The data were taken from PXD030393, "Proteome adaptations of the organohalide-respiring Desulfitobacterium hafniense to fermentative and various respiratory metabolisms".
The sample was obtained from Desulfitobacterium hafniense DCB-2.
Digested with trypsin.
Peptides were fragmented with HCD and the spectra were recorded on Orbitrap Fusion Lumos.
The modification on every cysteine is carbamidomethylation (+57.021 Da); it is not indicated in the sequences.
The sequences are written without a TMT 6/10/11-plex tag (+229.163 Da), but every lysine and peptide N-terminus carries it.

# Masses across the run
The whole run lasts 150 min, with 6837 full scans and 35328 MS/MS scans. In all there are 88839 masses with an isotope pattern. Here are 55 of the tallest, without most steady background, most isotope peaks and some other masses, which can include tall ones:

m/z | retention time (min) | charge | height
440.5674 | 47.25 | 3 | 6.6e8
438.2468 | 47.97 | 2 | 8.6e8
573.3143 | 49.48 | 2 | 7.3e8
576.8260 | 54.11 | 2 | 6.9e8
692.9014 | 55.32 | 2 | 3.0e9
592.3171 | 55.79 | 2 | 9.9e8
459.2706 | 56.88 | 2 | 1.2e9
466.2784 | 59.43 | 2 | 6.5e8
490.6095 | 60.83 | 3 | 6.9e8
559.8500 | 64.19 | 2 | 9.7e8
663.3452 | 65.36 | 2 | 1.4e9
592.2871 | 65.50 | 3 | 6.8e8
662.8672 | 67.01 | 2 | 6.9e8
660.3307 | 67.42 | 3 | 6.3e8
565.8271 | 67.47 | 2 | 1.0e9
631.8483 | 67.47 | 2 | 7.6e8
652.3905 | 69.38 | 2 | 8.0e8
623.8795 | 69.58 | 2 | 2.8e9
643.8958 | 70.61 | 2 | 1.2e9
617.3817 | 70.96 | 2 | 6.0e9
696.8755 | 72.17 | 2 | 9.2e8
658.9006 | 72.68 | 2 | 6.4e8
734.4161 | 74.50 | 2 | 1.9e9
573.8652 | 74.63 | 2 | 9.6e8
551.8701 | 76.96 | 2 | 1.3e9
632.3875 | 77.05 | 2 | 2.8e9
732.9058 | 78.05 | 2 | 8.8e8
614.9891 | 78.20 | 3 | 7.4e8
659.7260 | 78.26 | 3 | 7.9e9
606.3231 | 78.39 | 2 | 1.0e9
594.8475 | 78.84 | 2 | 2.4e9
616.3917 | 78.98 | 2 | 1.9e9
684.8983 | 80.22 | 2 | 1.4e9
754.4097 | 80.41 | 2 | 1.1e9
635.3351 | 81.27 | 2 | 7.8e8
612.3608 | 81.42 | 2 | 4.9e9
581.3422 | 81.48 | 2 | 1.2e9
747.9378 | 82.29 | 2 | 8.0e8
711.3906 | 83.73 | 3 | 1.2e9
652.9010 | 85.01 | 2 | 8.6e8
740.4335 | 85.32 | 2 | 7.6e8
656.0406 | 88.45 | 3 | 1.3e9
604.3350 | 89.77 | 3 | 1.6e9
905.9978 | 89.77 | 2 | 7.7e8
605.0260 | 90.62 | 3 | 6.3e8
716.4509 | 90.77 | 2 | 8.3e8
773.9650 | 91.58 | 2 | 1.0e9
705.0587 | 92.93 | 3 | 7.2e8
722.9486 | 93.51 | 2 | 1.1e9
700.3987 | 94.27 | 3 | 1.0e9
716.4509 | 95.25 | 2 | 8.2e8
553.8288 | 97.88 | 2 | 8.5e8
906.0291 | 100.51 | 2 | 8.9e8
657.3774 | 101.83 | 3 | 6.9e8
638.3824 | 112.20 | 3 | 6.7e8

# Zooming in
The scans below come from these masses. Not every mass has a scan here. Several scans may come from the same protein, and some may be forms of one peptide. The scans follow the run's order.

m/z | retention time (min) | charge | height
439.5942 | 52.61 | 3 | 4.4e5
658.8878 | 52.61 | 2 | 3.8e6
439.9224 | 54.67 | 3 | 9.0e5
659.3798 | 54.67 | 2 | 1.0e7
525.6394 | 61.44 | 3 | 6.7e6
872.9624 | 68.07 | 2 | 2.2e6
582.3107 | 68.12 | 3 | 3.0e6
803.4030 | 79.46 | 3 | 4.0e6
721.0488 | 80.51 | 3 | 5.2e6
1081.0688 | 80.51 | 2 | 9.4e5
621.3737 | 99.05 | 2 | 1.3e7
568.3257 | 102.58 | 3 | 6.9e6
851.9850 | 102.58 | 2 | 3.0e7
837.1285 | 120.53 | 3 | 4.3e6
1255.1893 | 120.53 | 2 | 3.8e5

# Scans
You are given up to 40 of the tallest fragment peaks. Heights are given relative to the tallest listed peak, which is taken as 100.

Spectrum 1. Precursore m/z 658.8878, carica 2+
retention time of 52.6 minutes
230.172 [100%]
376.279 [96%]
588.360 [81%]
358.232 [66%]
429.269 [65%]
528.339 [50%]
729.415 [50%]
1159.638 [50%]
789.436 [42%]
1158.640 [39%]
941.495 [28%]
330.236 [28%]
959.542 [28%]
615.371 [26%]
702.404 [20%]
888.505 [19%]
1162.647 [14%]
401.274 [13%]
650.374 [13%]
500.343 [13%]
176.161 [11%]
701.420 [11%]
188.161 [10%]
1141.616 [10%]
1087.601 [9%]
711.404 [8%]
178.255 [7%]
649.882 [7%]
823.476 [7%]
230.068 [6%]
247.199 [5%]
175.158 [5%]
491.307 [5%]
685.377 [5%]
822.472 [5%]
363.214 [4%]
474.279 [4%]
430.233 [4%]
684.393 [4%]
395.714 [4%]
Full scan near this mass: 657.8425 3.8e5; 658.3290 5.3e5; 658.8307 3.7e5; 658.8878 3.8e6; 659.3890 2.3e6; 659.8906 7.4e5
ID: QAVSNPDK (prob. 0.99)
Labelled peaks:
230.172 [100%] whole tag
376.279 [96%] y1
588.360 [81%] y3
358.232 [66%] b1
429.269 [65%] b2
528.339 [50%] b3
729.415 [50%] b5
1159.638 [50%] n/a
789.436 [42%] y5
1158.640 [39%] n/a
941.495 [28%] b7
330.236 [28%] a1
959.542 [28%] y7
615.371 [26%] b4
702.404 [20%] y4
888.505 [19%] y6
1162.647 [14%] n/a
401.274 [13%] a2
650.374 [13%] prec-NH3++
500.343 [13%] a3
176.161 [11%] n/a
701.420 [11%] a5
188.161 [10%] n/a
1141.616 [10%] n/a
1087.601 [9%] n/a
711.404 [8%] b5-H2O
178.255 [7%] n/a
649.882 [7%] prec-H2O++
823.476 [7%] n/a
230.068 [6%] n/a
247.199 [5%] n/a
175.158 [5%] n/a
491.307 [5%] y2
685.377 [5%] y4-NH3
822.472 [5%] n/a
363.214 [4%] n/a
474.279 [4%] y2-NH3
430.233 [4%] n/a
684.393 [4%] y4-H2O
395.714 [4%] n/a

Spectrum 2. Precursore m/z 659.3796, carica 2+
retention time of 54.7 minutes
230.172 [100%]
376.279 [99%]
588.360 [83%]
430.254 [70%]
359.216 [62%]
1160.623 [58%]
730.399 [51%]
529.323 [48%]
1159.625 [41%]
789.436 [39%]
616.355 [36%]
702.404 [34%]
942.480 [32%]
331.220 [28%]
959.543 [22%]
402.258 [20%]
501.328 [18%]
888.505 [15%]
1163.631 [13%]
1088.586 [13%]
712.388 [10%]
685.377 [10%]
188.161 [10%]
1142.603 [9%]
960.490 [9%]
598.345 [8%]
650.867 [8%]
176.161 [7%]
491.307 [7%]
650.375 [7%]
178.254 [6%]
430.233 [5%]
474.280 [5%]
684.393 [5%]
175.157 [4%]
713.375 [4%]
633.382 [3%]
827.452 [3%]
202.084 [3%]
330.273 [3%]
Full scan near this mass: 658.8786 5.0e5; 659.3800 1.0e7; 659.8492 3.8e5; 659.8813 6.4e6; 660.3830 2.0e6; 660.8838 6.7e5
Relative to scan 1, the neutral mass is about 0.98 Da heavier. Shared peaks include that scan's y1, y2, y3, y4, y5, y6 and y7. Moved by the same mass: that scan's b1 to 359.216, b2 to 430.254, b3 to 529.323, b4 to 616.355, b5 to 730.399.
ID: Q[+0.9840]AVSNPDK (prob. 0.99)
Labelled peaks:
230.172 [100%] whole tag
376.279 [99%] y1
588.360 [83%] y3
430.254 [70%] b2
359.216 [62%] b1
1160.623 [58%] n/a
730.399 [51%] b5
529.323 [48%] b3
1159.625 [41%] n/a
789.436 [39%] y5
616.355 [36%] b4
702.404 [34%] y4
942.480 [32%] b7
331.220 [28%] a1
959.543 [22%] y7
402.258 [20%] a2
501.328 [18%] a3
888.505 [15%] y6
1163.631 [13%] n/a
1088.586 [13%] n/a
712.388 [10%] b5-H2O
685.377 [10%] y4-NH3
188.161 [10%] n/a
1142.603 [9%] n/a
960.490 [9%] n/a
598.345 [8%] b4-H2O
650.867 [8%] prec-NH3++
176.161 [7%] n/a
491.307 [7%] y2
650.375 [7%] prec-H2O++
178.254 [6%] n/a
430.233 [5%] n/a
474.280 [5%] y2-NH3
684.393 [5%] y4-H2O
175.157 [4%] n/a
713.375 [4%] b5-NH3
633.382 [3%] n/a
827.452 [3%] b6
202.084 [3%] internal SN
330.273 [3%] n/a

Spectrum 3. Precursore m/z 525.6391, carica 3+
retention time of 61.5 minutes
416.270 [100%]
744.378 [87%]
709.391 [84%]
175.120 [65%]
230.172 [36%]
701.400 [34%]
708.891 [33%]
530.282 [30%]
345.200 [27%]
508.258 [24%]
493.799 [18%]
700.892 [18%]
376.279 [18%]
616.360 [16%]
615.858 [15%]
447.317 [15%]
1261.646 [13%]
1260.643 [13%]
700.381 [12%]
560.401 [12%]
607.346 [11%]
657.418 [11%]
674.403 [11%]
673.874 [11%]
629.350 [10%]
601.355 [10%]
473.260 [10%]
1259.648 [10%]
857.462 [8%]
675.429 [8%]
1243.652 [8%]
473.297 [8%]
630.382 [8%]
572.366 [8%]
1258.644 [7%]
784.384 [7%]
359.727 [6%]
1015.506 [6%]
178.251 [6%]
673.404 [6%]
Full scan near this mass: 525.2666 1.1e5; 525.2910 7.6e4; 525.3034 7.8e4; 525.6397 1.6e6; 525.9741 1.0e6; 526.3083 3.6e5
ID: DQGVDLAKDR (prob. 0.99)
Labelled peaks:
416.270 [100%] y5++
744.378 [87%] b5
709.391 [84%] n/a
175.120 [65%] y1
230.172 [36%] whole tag
701.400 [34%] n/a
708.891 [33%] n/a
530.282 [30%] b3
345.200 [27%] b1
508.258 [24%] n/a
493.799 [18%] n/a
700.892 [18%] b9++
376.279 [18%] n/a
616.360 [16%] y9++ isotope
615.858 [15%] y9++
447.317 [15%] n/a
1261.646 [13%] n/a
1260.643 [13%] n/a
700.381 [12%] n/a
560.401 [12%] n/a
607.346 [11%] y9-NH3++
657.418 [11%] internal DLAK
674.403 [11%] n/a
673.874 [11%] n/a
629.350 [10%] b4
601.355 [10%] a4
473.260 [10%] b2
1259.648 [10%] n/a
857.462 [8%] b6
675.429 [8%] n/a
1243.652 [8%] n/a
473.297 [8%] internal KD
630.382 [8%] y3-NH3
572.366 [8%] n/a
1258.644 [7%] n/a
784.384 [7%] n/a
359.727 [6%] y4++
1015.506 [6%] n/a
178.251 [6%] n/a
673.404 [6%] n/a

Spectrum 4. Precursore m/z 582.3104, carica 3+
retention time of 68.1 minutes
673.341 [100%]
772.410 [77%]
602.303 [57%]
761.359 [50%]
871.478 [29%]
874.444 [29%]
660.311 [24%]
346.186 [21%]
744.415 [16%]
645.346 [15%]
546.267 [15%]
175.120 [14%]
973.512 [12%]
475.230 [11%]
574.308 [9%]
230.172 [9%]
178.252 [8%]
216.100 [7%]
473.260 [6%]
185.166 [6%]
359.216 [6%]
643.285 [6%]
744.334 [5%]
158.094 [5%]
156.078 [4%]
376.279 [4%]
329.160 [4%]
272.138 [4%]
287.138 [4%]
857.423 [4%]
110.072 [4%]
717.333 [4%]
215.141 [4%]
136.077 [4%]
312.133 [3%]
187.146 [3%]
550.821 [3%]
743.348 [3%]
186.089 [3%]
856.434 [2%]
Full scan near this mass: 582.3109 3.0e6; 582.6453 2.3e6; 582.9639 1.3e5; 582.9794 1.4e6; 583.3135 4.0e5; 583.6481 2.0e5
ID: EGGEAVVITNAEGNR (prob. 0.99)
Labelled peaks:
673.341 [100%] b5
772.410 [77%] b6
602.303 [57%] b4
761.359 [50%] y7
871.478 [29%] b7
874.444 [29%] y8
660.311 [24%] y6
346.186 [21%] y3
744.415 [16%] a6
645.346 [15%] a5
546.267 [15%] y5
175.120 [14%] y1
973.512 [12%] y9
475.230 [11%] y4
574.308 [9%] a4
230.172 [9%] whole tag
178.252 [8%] n/a
216.100 [7%] internal TN
473.260 [6%] b3
185.166 [6%] n/a
359.216 [6%] b1
643.285 [6%] y6-NH3
744.334 [5%] y7-NH3
158.094 [5%] y1-NH3
156.078 [4%] n/a
376.279 [4%] n/a
329.160 [4%] y3-NH3
272.138 [4%] y2-NH3
287.138 [4%] internal TNA
857.423 [4%] y8-NH3
110.072 [4%] n/a
717.333 [4%] n/a
215.141 [4%] internal IT
136.077 [4%] n/a
312.133 [3%] n/a
187.146 [3%] internal IT-CO
550.821 [3%] n/a
743.348 [3%] y7-H2O
186.089 [3%] internal NA
856.434 [2%] y8-H2O

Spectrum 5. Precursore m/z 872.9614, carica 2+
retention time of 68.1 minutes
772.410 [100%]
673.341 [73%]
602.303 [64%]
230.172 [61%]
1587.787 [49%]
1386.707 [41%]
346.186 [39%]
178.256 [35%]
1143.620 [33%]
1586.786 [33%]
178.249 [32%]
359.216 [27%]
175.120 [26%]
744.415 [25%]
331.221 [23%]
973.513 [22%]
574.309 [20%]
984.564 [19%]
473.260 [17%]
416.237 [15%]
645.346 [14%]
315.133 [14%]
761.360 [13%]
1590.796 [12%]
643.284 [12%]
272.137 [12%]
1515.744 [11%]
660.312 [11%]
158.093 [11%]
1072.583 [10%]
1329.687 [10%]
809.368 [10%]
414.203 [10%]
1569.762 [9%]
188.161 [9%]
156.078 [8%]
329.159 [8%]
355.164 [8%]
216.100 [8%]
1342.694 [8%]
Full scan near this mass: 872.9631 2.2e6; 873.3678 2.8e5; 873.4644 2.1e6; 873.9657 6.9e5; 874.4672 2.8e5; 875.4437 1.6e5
Same neutral mass as scan 4, at another charge and at about the same time. Recurring here: that scan's b4, b5, b6, y1, y3, y6, y7 and y9.
ID: EGGEAVVITNAEGNR (prob. 0.99)
Labelled peaks:
772.410 [100%] b6
673.341 [73%] b5
602.303 [64%] b4
230.172 [61%] whole tag
1587.787 [49%] n/a
1386.707 [41%] y14
346.186 [39%] y3
178.256 [35%] n/a
1143.620 [33%] y11
1586.786 [33%] n/a
178.249 [32%] n/a
359.216 [27%] b1
175.120 [26%] y1
744.415 [25%] a6
331.221 [23%] a1
973.513 [22%] y9
574.309 [20%] a4
984.564 [19%] b8
473.260 [17%] b3
416.237 [15%] b2
645.346 [14%] a5
315.133 [14%] internal NAE
761.360 [13%] y7
1590.796 [12%] n/a
643.284 [12%] y6-NH3
272.137 [12%] y2-NH3
1515.744 [11%] n/a
660.312 [11%] y6
158.093 [11%] y1-NH3
1072.583 [10%] y10
1329.687 [10%] y13
809.368 [10%] n/a
414.203 [10%] n/a
1569.762 [9%] n/a
188.161 [9%] n/a
156.078 [8%] n/a
329.159 [8%] y3-NH3
355.164 [8%] n/a
216.100 [8%] internal TN
1342.694 [8%] n/a

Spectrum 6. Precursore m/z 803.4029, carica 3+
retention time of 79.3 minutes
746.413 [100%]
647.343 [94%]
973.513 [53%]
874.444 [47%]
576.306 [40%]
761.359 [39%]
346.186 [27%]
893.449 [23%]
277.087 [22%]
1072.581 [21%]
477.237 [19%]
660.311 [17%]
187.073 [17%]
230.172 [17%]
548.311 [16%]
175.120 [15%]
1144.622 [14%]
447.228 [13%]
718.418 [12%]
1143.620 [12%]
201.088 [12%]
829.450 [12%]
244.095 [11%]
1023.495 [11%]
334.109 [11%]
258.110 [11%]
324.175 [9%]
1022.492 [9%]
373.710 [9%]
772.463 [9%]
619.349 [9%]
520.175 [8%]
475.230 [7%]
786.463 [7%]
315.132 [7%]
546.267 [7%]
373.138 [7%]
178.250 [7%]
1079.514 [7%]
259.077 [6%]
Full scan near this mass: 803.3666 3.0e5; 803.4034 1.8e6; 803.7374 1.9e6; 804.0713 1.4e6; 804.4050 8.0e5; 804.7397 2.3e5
Relative to scan 4, the neutral mass is about 663.28 Da heavier. Shared peaks include that scan's y1, y3, y4, y5, y6, y7, y8 and y9. Shifted by that mass: scan 4's b1 to 1022.492 (b7 here).
ID: SCVAVM[+15.9949]EGGEAVVITNAEGNR (prob. 0.99)
Labelled peaks:
746.413 [100%] b5
647.343 [94%] b4
973.513 [53%] y9
874.444 [47%] y8
576.306 [40%] b3
761.359 [39%] y7
346.186 [27%] y3
893.449 [23%] b6
277.087 [22%] internal M[+15.9949]E
1072.581 [21%] y10
477.237 [19%] b2
660.311 [17%] y6
187.073 [17%] internal EG
230.172 [17%] whole tag
548.311 [16%] a3
175.120 [15%] y1
1144.622 [14%] y11 isotope
447.228 [13%] n/a
718.418 [12%] a5
1143.620 [12%] y11
201.088 [12%] internal EA
829.450 [12%] b6-CH4SO
244.095 [11%] internal EGG
1023.495 [11%] b7 isotope
334.109 [11%] internal M[+15.9949]EG
258.110 [11%] internal GEA
324.175 [9%] n/a
1022.492 [9%] b7
373.710 [9%] n/a
772.463 [9%] n/a
619.349 [9%] a4
520.175 [8%] n/a
475.230 [7%] y4
786.463 [7%] n/a
315.132 [7%] internal NAE
546.267 [7%] y5
373.138 [7%] internal EGGE
178.250 [7%] n/a
1079.514 [7%] b8
259.077 [6%] internal M[+15.9949]E-H2O

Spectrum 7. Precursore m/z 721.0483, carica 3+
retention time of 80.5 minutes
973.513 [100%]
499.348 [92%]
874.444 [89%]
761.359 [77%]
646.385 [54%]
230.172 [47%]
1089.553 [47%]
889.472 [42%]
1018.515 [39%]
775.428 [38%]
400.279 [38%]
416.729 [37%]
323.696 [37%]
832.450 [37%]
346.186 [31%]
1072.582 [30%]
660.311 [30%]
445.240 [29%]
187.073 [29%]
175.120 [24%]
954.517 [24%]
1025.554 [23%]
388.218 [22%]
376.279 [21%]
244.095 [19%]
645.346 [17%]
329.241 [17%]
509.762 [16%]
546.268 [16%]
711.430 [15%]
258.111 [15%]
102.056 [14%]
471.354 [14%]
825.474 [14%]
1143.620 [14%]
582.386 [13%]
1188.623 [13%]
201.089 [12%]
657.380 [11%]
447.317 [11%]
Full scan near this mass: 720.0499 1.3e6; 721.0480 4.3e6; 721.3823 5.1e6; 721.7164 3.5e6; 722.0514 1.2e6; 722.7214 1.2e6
Relative to scan 6, the neutral mass is about 247.06 Da lighter. Recurring here: scan 6's y3, y5, y6, y7, y8, y9, y10 and y11. Shifted by that mass: scan 6's b3 to 329.241 (b1 here), b4 to 400.279 (b2 here), b5 to 499.348 (b3 here), b6 to 646.385 (b4 here), b7 to 775.428 (b5 here).
ID: VAVM[+15.9949]EGGEAVVITNAEGNR (prob. 0.99)
Labelled peaks:
973.513 [100%] y9
499.348 [92%] b3
874.444 [89%] y8
761.359 [77%] y7
646.385 [54%] b4
230.172 [47%] whole tag
1089.553 [47%] b9
889.472 [42%] b7
1018.515 [39%] b8
775.428 [38%] b5
400.279 [38%] b2
416.729 [37%] n/a
323.696 [37%] n/a
832.450 [37%] b6
346.186 [31%] y3
1072.582 [30%] y10
660.311 [30%] y6
445.240 [29%] n/a
187.073 [29%] internal EG
175.120 [24%] y1
954.517 [24%] b8-CH4SO
1025.554 [23%] b9-CH4SO
388.218 [22%] n/a
376.279 [21%] n/a
244.095 [19%] internal EGG
645.346 [17%] n/a
329.241 [17%] b1
509.762 [16%] n/a
546.268 [16%] y5
711.430 [15%] b5-CH4SO
258.111 [15%] internal GEA
102.056 [14%] imm(E)
471.354 [14%] a3
825.474 [14%] b7-CH4SO
1143.620 [14%] y11
582.386 [13%] b4-CH4SO
1188.623 [13%] b10
201.089 [12%] internal EA
657.380 [11%] n/a
447.317 [11%] n/a

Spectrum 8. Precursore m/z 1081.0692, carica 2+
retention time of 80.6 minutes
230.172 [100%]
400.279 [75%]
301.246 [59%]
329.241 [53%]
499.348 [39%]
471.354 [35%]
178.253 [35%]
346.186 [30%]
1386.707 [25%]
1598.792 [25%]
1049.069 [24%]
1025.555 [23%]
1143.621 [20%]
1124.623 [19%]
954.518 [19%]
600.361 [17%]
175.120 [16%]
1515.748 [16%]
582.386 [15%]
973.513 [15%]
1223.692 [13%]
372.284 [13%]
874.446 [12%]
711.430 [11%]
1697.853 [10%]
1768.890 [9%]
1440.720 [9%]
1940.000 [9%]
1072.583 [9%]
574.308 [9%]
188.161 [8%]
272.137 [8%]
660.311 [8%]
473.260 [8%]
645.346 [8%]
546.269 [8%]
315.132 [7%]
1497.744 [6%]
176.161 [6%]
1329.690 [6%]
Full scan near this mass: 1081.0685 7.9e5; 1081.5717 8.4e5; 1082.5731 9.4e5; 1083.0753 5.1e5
Same neutral mass as scan 7, in a different charge state and at about the same time. Shared peaks include that scan's y1, y3, y5, y6, y8, y9, y10 and y11.
ID: VAVM[+15.9949]EGGEAVVITNAEGNR (prob. 0.99)
Labelled peaks:
230.172 [100%] whole tag
400.279 [75%] b2
301.246 [59%] a1
329.241 [53%] b1
499.348 [39%] b3
471.354 [35%] a3
178.253 [35%] n/a
346.186 [30%] y3
1386.707 [25%] y14
1598.792 [25%] y16-CH4SO
1049.069 [24%] prec-CH4SO++
1025.555 [23%] b9-CH4SO
1143.621 [20%] y11
1124.623 [19%] b10-CH4SO
954.518 [19%] b8-CH4SO
600.361 [17%] n/a
175.120 [16%] y1
1515.748 [16%] y15
582.386 [15%] b4-CH4SO
973.513 [15%] y9
1223.692 [13%] b11-CH4SO
372.284 [13%] a2
874.446 [12%] y8
711.430 [11%] b5-CH4SO
1697.853 [10%] y17-CH4SO
1768.890 [9%] y18-CH4SO
1440.720 [9%] n/a
1940.000 [9%] n/a
1072.583 [9%] y10
574.308 [9%] n/a
188.161 [8%] n/a
272.137 [8%] y2-NH3
660.311 [8%] y6
473.260 [8%] n/a
645.346 [8%] n/a
546.269 [8%] y5
315.132 [7%] internal NAE
1497.744 [6%] y15-H2O
176.161 [6%] n/a
1329.690 [6%] y13

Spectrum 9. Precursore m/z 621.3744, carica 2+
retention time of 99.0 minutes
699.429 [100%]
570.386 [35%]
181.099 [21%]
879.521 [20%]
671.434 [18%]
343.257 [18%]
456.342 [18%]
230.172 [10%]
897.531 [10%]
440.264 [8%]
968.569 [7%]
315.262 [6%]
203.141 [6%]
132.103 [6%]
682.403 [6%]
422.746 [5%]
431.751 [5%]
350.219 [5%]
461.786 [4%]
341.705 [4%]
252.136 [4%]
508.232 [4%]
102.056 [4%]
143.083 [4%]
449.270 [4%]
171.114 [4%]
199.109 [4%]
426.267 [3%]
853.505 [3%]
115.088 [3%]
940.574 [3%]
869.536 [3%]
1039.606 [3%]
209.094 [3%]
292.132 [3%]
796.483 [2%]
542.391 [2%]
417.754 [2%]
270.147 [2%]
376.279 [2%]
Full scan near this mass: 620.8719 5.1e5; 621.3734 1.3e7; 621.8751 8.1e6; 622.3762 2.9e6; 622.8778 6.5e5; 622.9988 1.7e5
ID: IINEPTAAAL (prob. 0.99)
Labelled peaks:
699.429 [100%] b4
570.386 [35%] b3
181.099 [21%] internal PT-H2O
879.521 [20%] b6-H2O
671.434 [18%] a4
343.257 [18%] b1
456.342 [18%] b2
230.172 [10%] whole tag
897.531 [10%] b6
440.264 [8%] n/a
968.569 [7%] b7
315.262 [6%] a1
203.141 [6%] y2
132.103 [6%] y1
682.403 [6%] b4-NH3
422.746 [5%] n/a
431.751 [5%] n/a
350.219 [5%] n/a
461.786 [4%] n/a
341.705 [4%] n/a
252.136 [4%] internal PTA-H2O
508.232 [4%] n/a
102.056 [4%] imm(E)
143.083 [4%] internal AA
449.270 [4%] n/a
171.114 [4%] internal PT-CO
199.109 [4%] internal PT
426.267 [3%] n/a
853.505 [3%] n/a
115.088 [3%] internal AA-CO
940.574 [3%] a7
869.536 [3%] a6
1039.606 [3%] b8
209.094 [3%] n/a
292.132 [3%] n/a
796.483 [2%] b5
542.391 [2%] a3
417.754 [2%] n/a
270.147 [2%] internal PTA
376.279 [2%] n/a

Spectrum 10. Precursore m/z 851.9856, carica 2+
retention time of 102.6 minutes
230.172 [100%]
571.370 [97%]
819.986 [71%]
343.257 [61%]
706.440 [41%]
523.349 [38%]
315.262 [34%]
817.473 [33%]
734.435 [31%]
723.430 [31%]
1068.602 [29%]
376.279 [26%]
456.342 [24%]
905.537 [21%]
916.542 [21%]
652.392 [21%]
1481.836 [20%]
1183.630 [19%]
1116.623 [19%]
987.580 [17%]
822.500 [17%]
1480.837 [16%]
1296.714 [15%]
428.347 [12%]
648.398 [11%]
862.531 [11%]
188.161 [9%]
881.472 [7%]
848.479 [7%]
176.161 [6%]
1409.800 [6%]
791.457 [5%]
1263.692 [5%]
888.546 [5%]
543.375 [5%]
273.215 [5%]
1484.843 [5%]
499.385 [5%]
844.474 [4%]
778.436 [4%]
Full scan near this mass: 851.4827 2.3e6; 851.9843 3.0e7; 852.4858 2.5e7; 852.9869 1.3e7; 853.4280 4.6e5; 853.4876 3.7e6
ID: LIDYM[+15.9949]VAEFK (prob. 0.99)
Labelled peaks:
230.172 [100%] whole tag
571.370 [97%] b3
819.986 [71%] prec-CH4SO++
343.257 [61%] b1
706.440 [41%] a4
523.349 [38%] y2
315.262 [34%] a1
817.473 [33%] b5-CH4SO
734.435 [31%] b4
723.430 [31%] y4
1068.602 [29%] y7-CH4SO
376.279 [26%] y1
456.342 [24%] b2
905.537 [21%] y6-CH4SO
916.542 [21%] b6-CH4SO
652.392 [21%] y3
1481.836 [20%] n/a
1183.630 [19%] y8-CH4SO
1116.623 [19%] b8-CH4SO
987.580 [17%] b7-CH4SO
822.500 [17%] y5
1480.837 [16%] n/a
1296.714 [15%] y9-CH4SO
428.347 [12%] a2
648.398 [11%] n/a
862.531 [11%] n/a
188.161 [9%] n/a
881.472 [7%] b5
848.479 [7%] n/a
176.161 [6%] n/a
1409.800 [6%] n/a
791.457 [5%] n/a
1263.692 [5%] b9-CH4SO
888.546 [5%] n/a
543.375 [5%] a3
273.215 [5%] n/a
1484.843 [5%] n/a
499.385 [5%] n/a
844.474 [4%] n/a
778.436 [4%] n/a

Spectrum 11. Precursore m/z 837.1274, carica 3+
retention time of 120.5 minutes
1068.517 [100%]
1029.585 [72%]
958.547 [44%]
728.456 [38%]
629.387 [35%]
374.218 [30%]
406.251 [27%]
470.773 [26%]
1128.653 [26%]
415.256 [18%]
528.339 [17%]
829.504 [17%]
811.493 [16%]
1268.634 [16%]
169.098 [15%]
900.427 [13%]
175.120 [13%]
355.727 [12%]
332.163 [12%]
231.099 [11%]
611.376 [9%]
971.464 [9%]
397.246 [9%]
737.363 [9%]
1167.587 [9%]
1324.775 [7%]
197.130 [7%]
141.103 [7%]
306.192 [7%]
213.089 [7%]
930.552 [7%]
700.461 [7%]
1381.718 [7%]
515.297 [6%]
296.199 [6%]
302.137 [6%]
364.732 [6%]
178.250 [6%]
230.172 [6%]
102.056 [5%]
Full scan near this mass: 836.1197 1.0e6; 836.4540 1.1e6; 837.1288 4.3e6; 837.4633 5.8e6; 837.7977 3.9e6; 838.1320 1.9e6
ID: LGQTVTEAVITVPAYFTDAQR (prob. 0.99)
Labelled peaks:
1068.517 [100%] y9
1029.585 [72%] b8
958.547 [44%] b7
728.456 [38%] b5
629.387 [35%] b4
374.218 [30%] y3
406.251 [27%] n/a
470.773 [26%] n/a
1128.653 [26%] b9
415.256 [18%] n/a
528.339 [17%] b3
829.504 [17%] b6
811.493 [16%] b6-H2O
1268.634 [16%] y11
169.098 [15%] internal PA
900.427 [13%] y7
175.120 [13%] y1
355.727 [12%] n/a
332.163 [12%] internal PAY
231.099 [11%] internal TE
611.376 [9%] b4-H2O
971.464 [9%] y8
397.246 [9%] n/a
737.363 [9%] y6
1167.587 [9%] y10
1324.775 [7%] b11-H2O
197.130 [7%] internal VP
141.103 [7%] internal PA-CO
306.192 [7%] n/a
213.089 [7%] internal TE-H2O
930.552 [7%] a7
700.461 [7%] a5
1381.718 [7%] y12
515.297 [6%] n/a
296.199 [6%] n/a
302.137 [6%] internal TEA
364.732 [6%] n/a
178.250 [6%] n/a
230.172 [6%] whole tag
102.056 [5%] imm(E)

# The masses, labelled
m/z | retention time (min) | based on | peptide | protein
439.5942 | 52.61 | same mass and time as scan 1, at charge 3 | QAVSNPDK | dnaK
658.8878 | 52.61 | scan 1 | QAVSNPDK | dnaK
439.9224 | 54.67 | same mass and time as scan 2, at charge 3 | Q[+0.9840]AVSNPDK | dnaK
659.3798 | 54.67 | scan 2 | Q[+0.9840]AVSNPDK | dnaK
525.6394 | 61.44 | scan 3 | DQGVDLAKDR | dnaK
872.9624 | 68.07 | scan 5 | EGGEAVVITNAEGNR | dnaK
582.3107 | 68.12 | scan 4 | EGGEAVVITNAEGNR | dnaK
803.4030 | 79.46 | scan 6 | SCVAVM[+15.9949]EGGEAVVITNAEGNR | dnaK
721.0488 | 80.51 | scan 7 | VAVM[+15.9949]EGGEAVVITNAEGNR | dnaK
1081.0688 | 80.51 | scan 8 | VAVM[+15.9949]EGGEAVVITNAEGNR | dnaK
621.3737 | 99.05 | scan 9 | IINEPTAAAL | dnaK
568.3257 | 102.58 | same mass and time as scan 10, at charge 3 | LIDYM[+15.9949]VAEFK | dnaK
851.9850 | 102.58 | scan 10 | LIDYM[+15.9949]VAEFK | dnaK
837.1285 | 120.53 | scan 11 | LGQTVTEAVITVPAYFTDAQR | dnaK
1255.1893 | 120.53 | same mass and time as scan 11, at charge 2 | LGQTVTEAVITVPAYFTDAQR | dnaK

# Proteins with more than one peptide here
- Scans 1, 2, 3, 4, 5, 6, 7, 8, 9, 10 and 11: 8 peptides of Chaperone protein DnaK (dnaK, B8FUN4). These scans cover residues 14-34, 57-64, 107-127, 144-153, 207-216 and 218-227 of its 614 residues.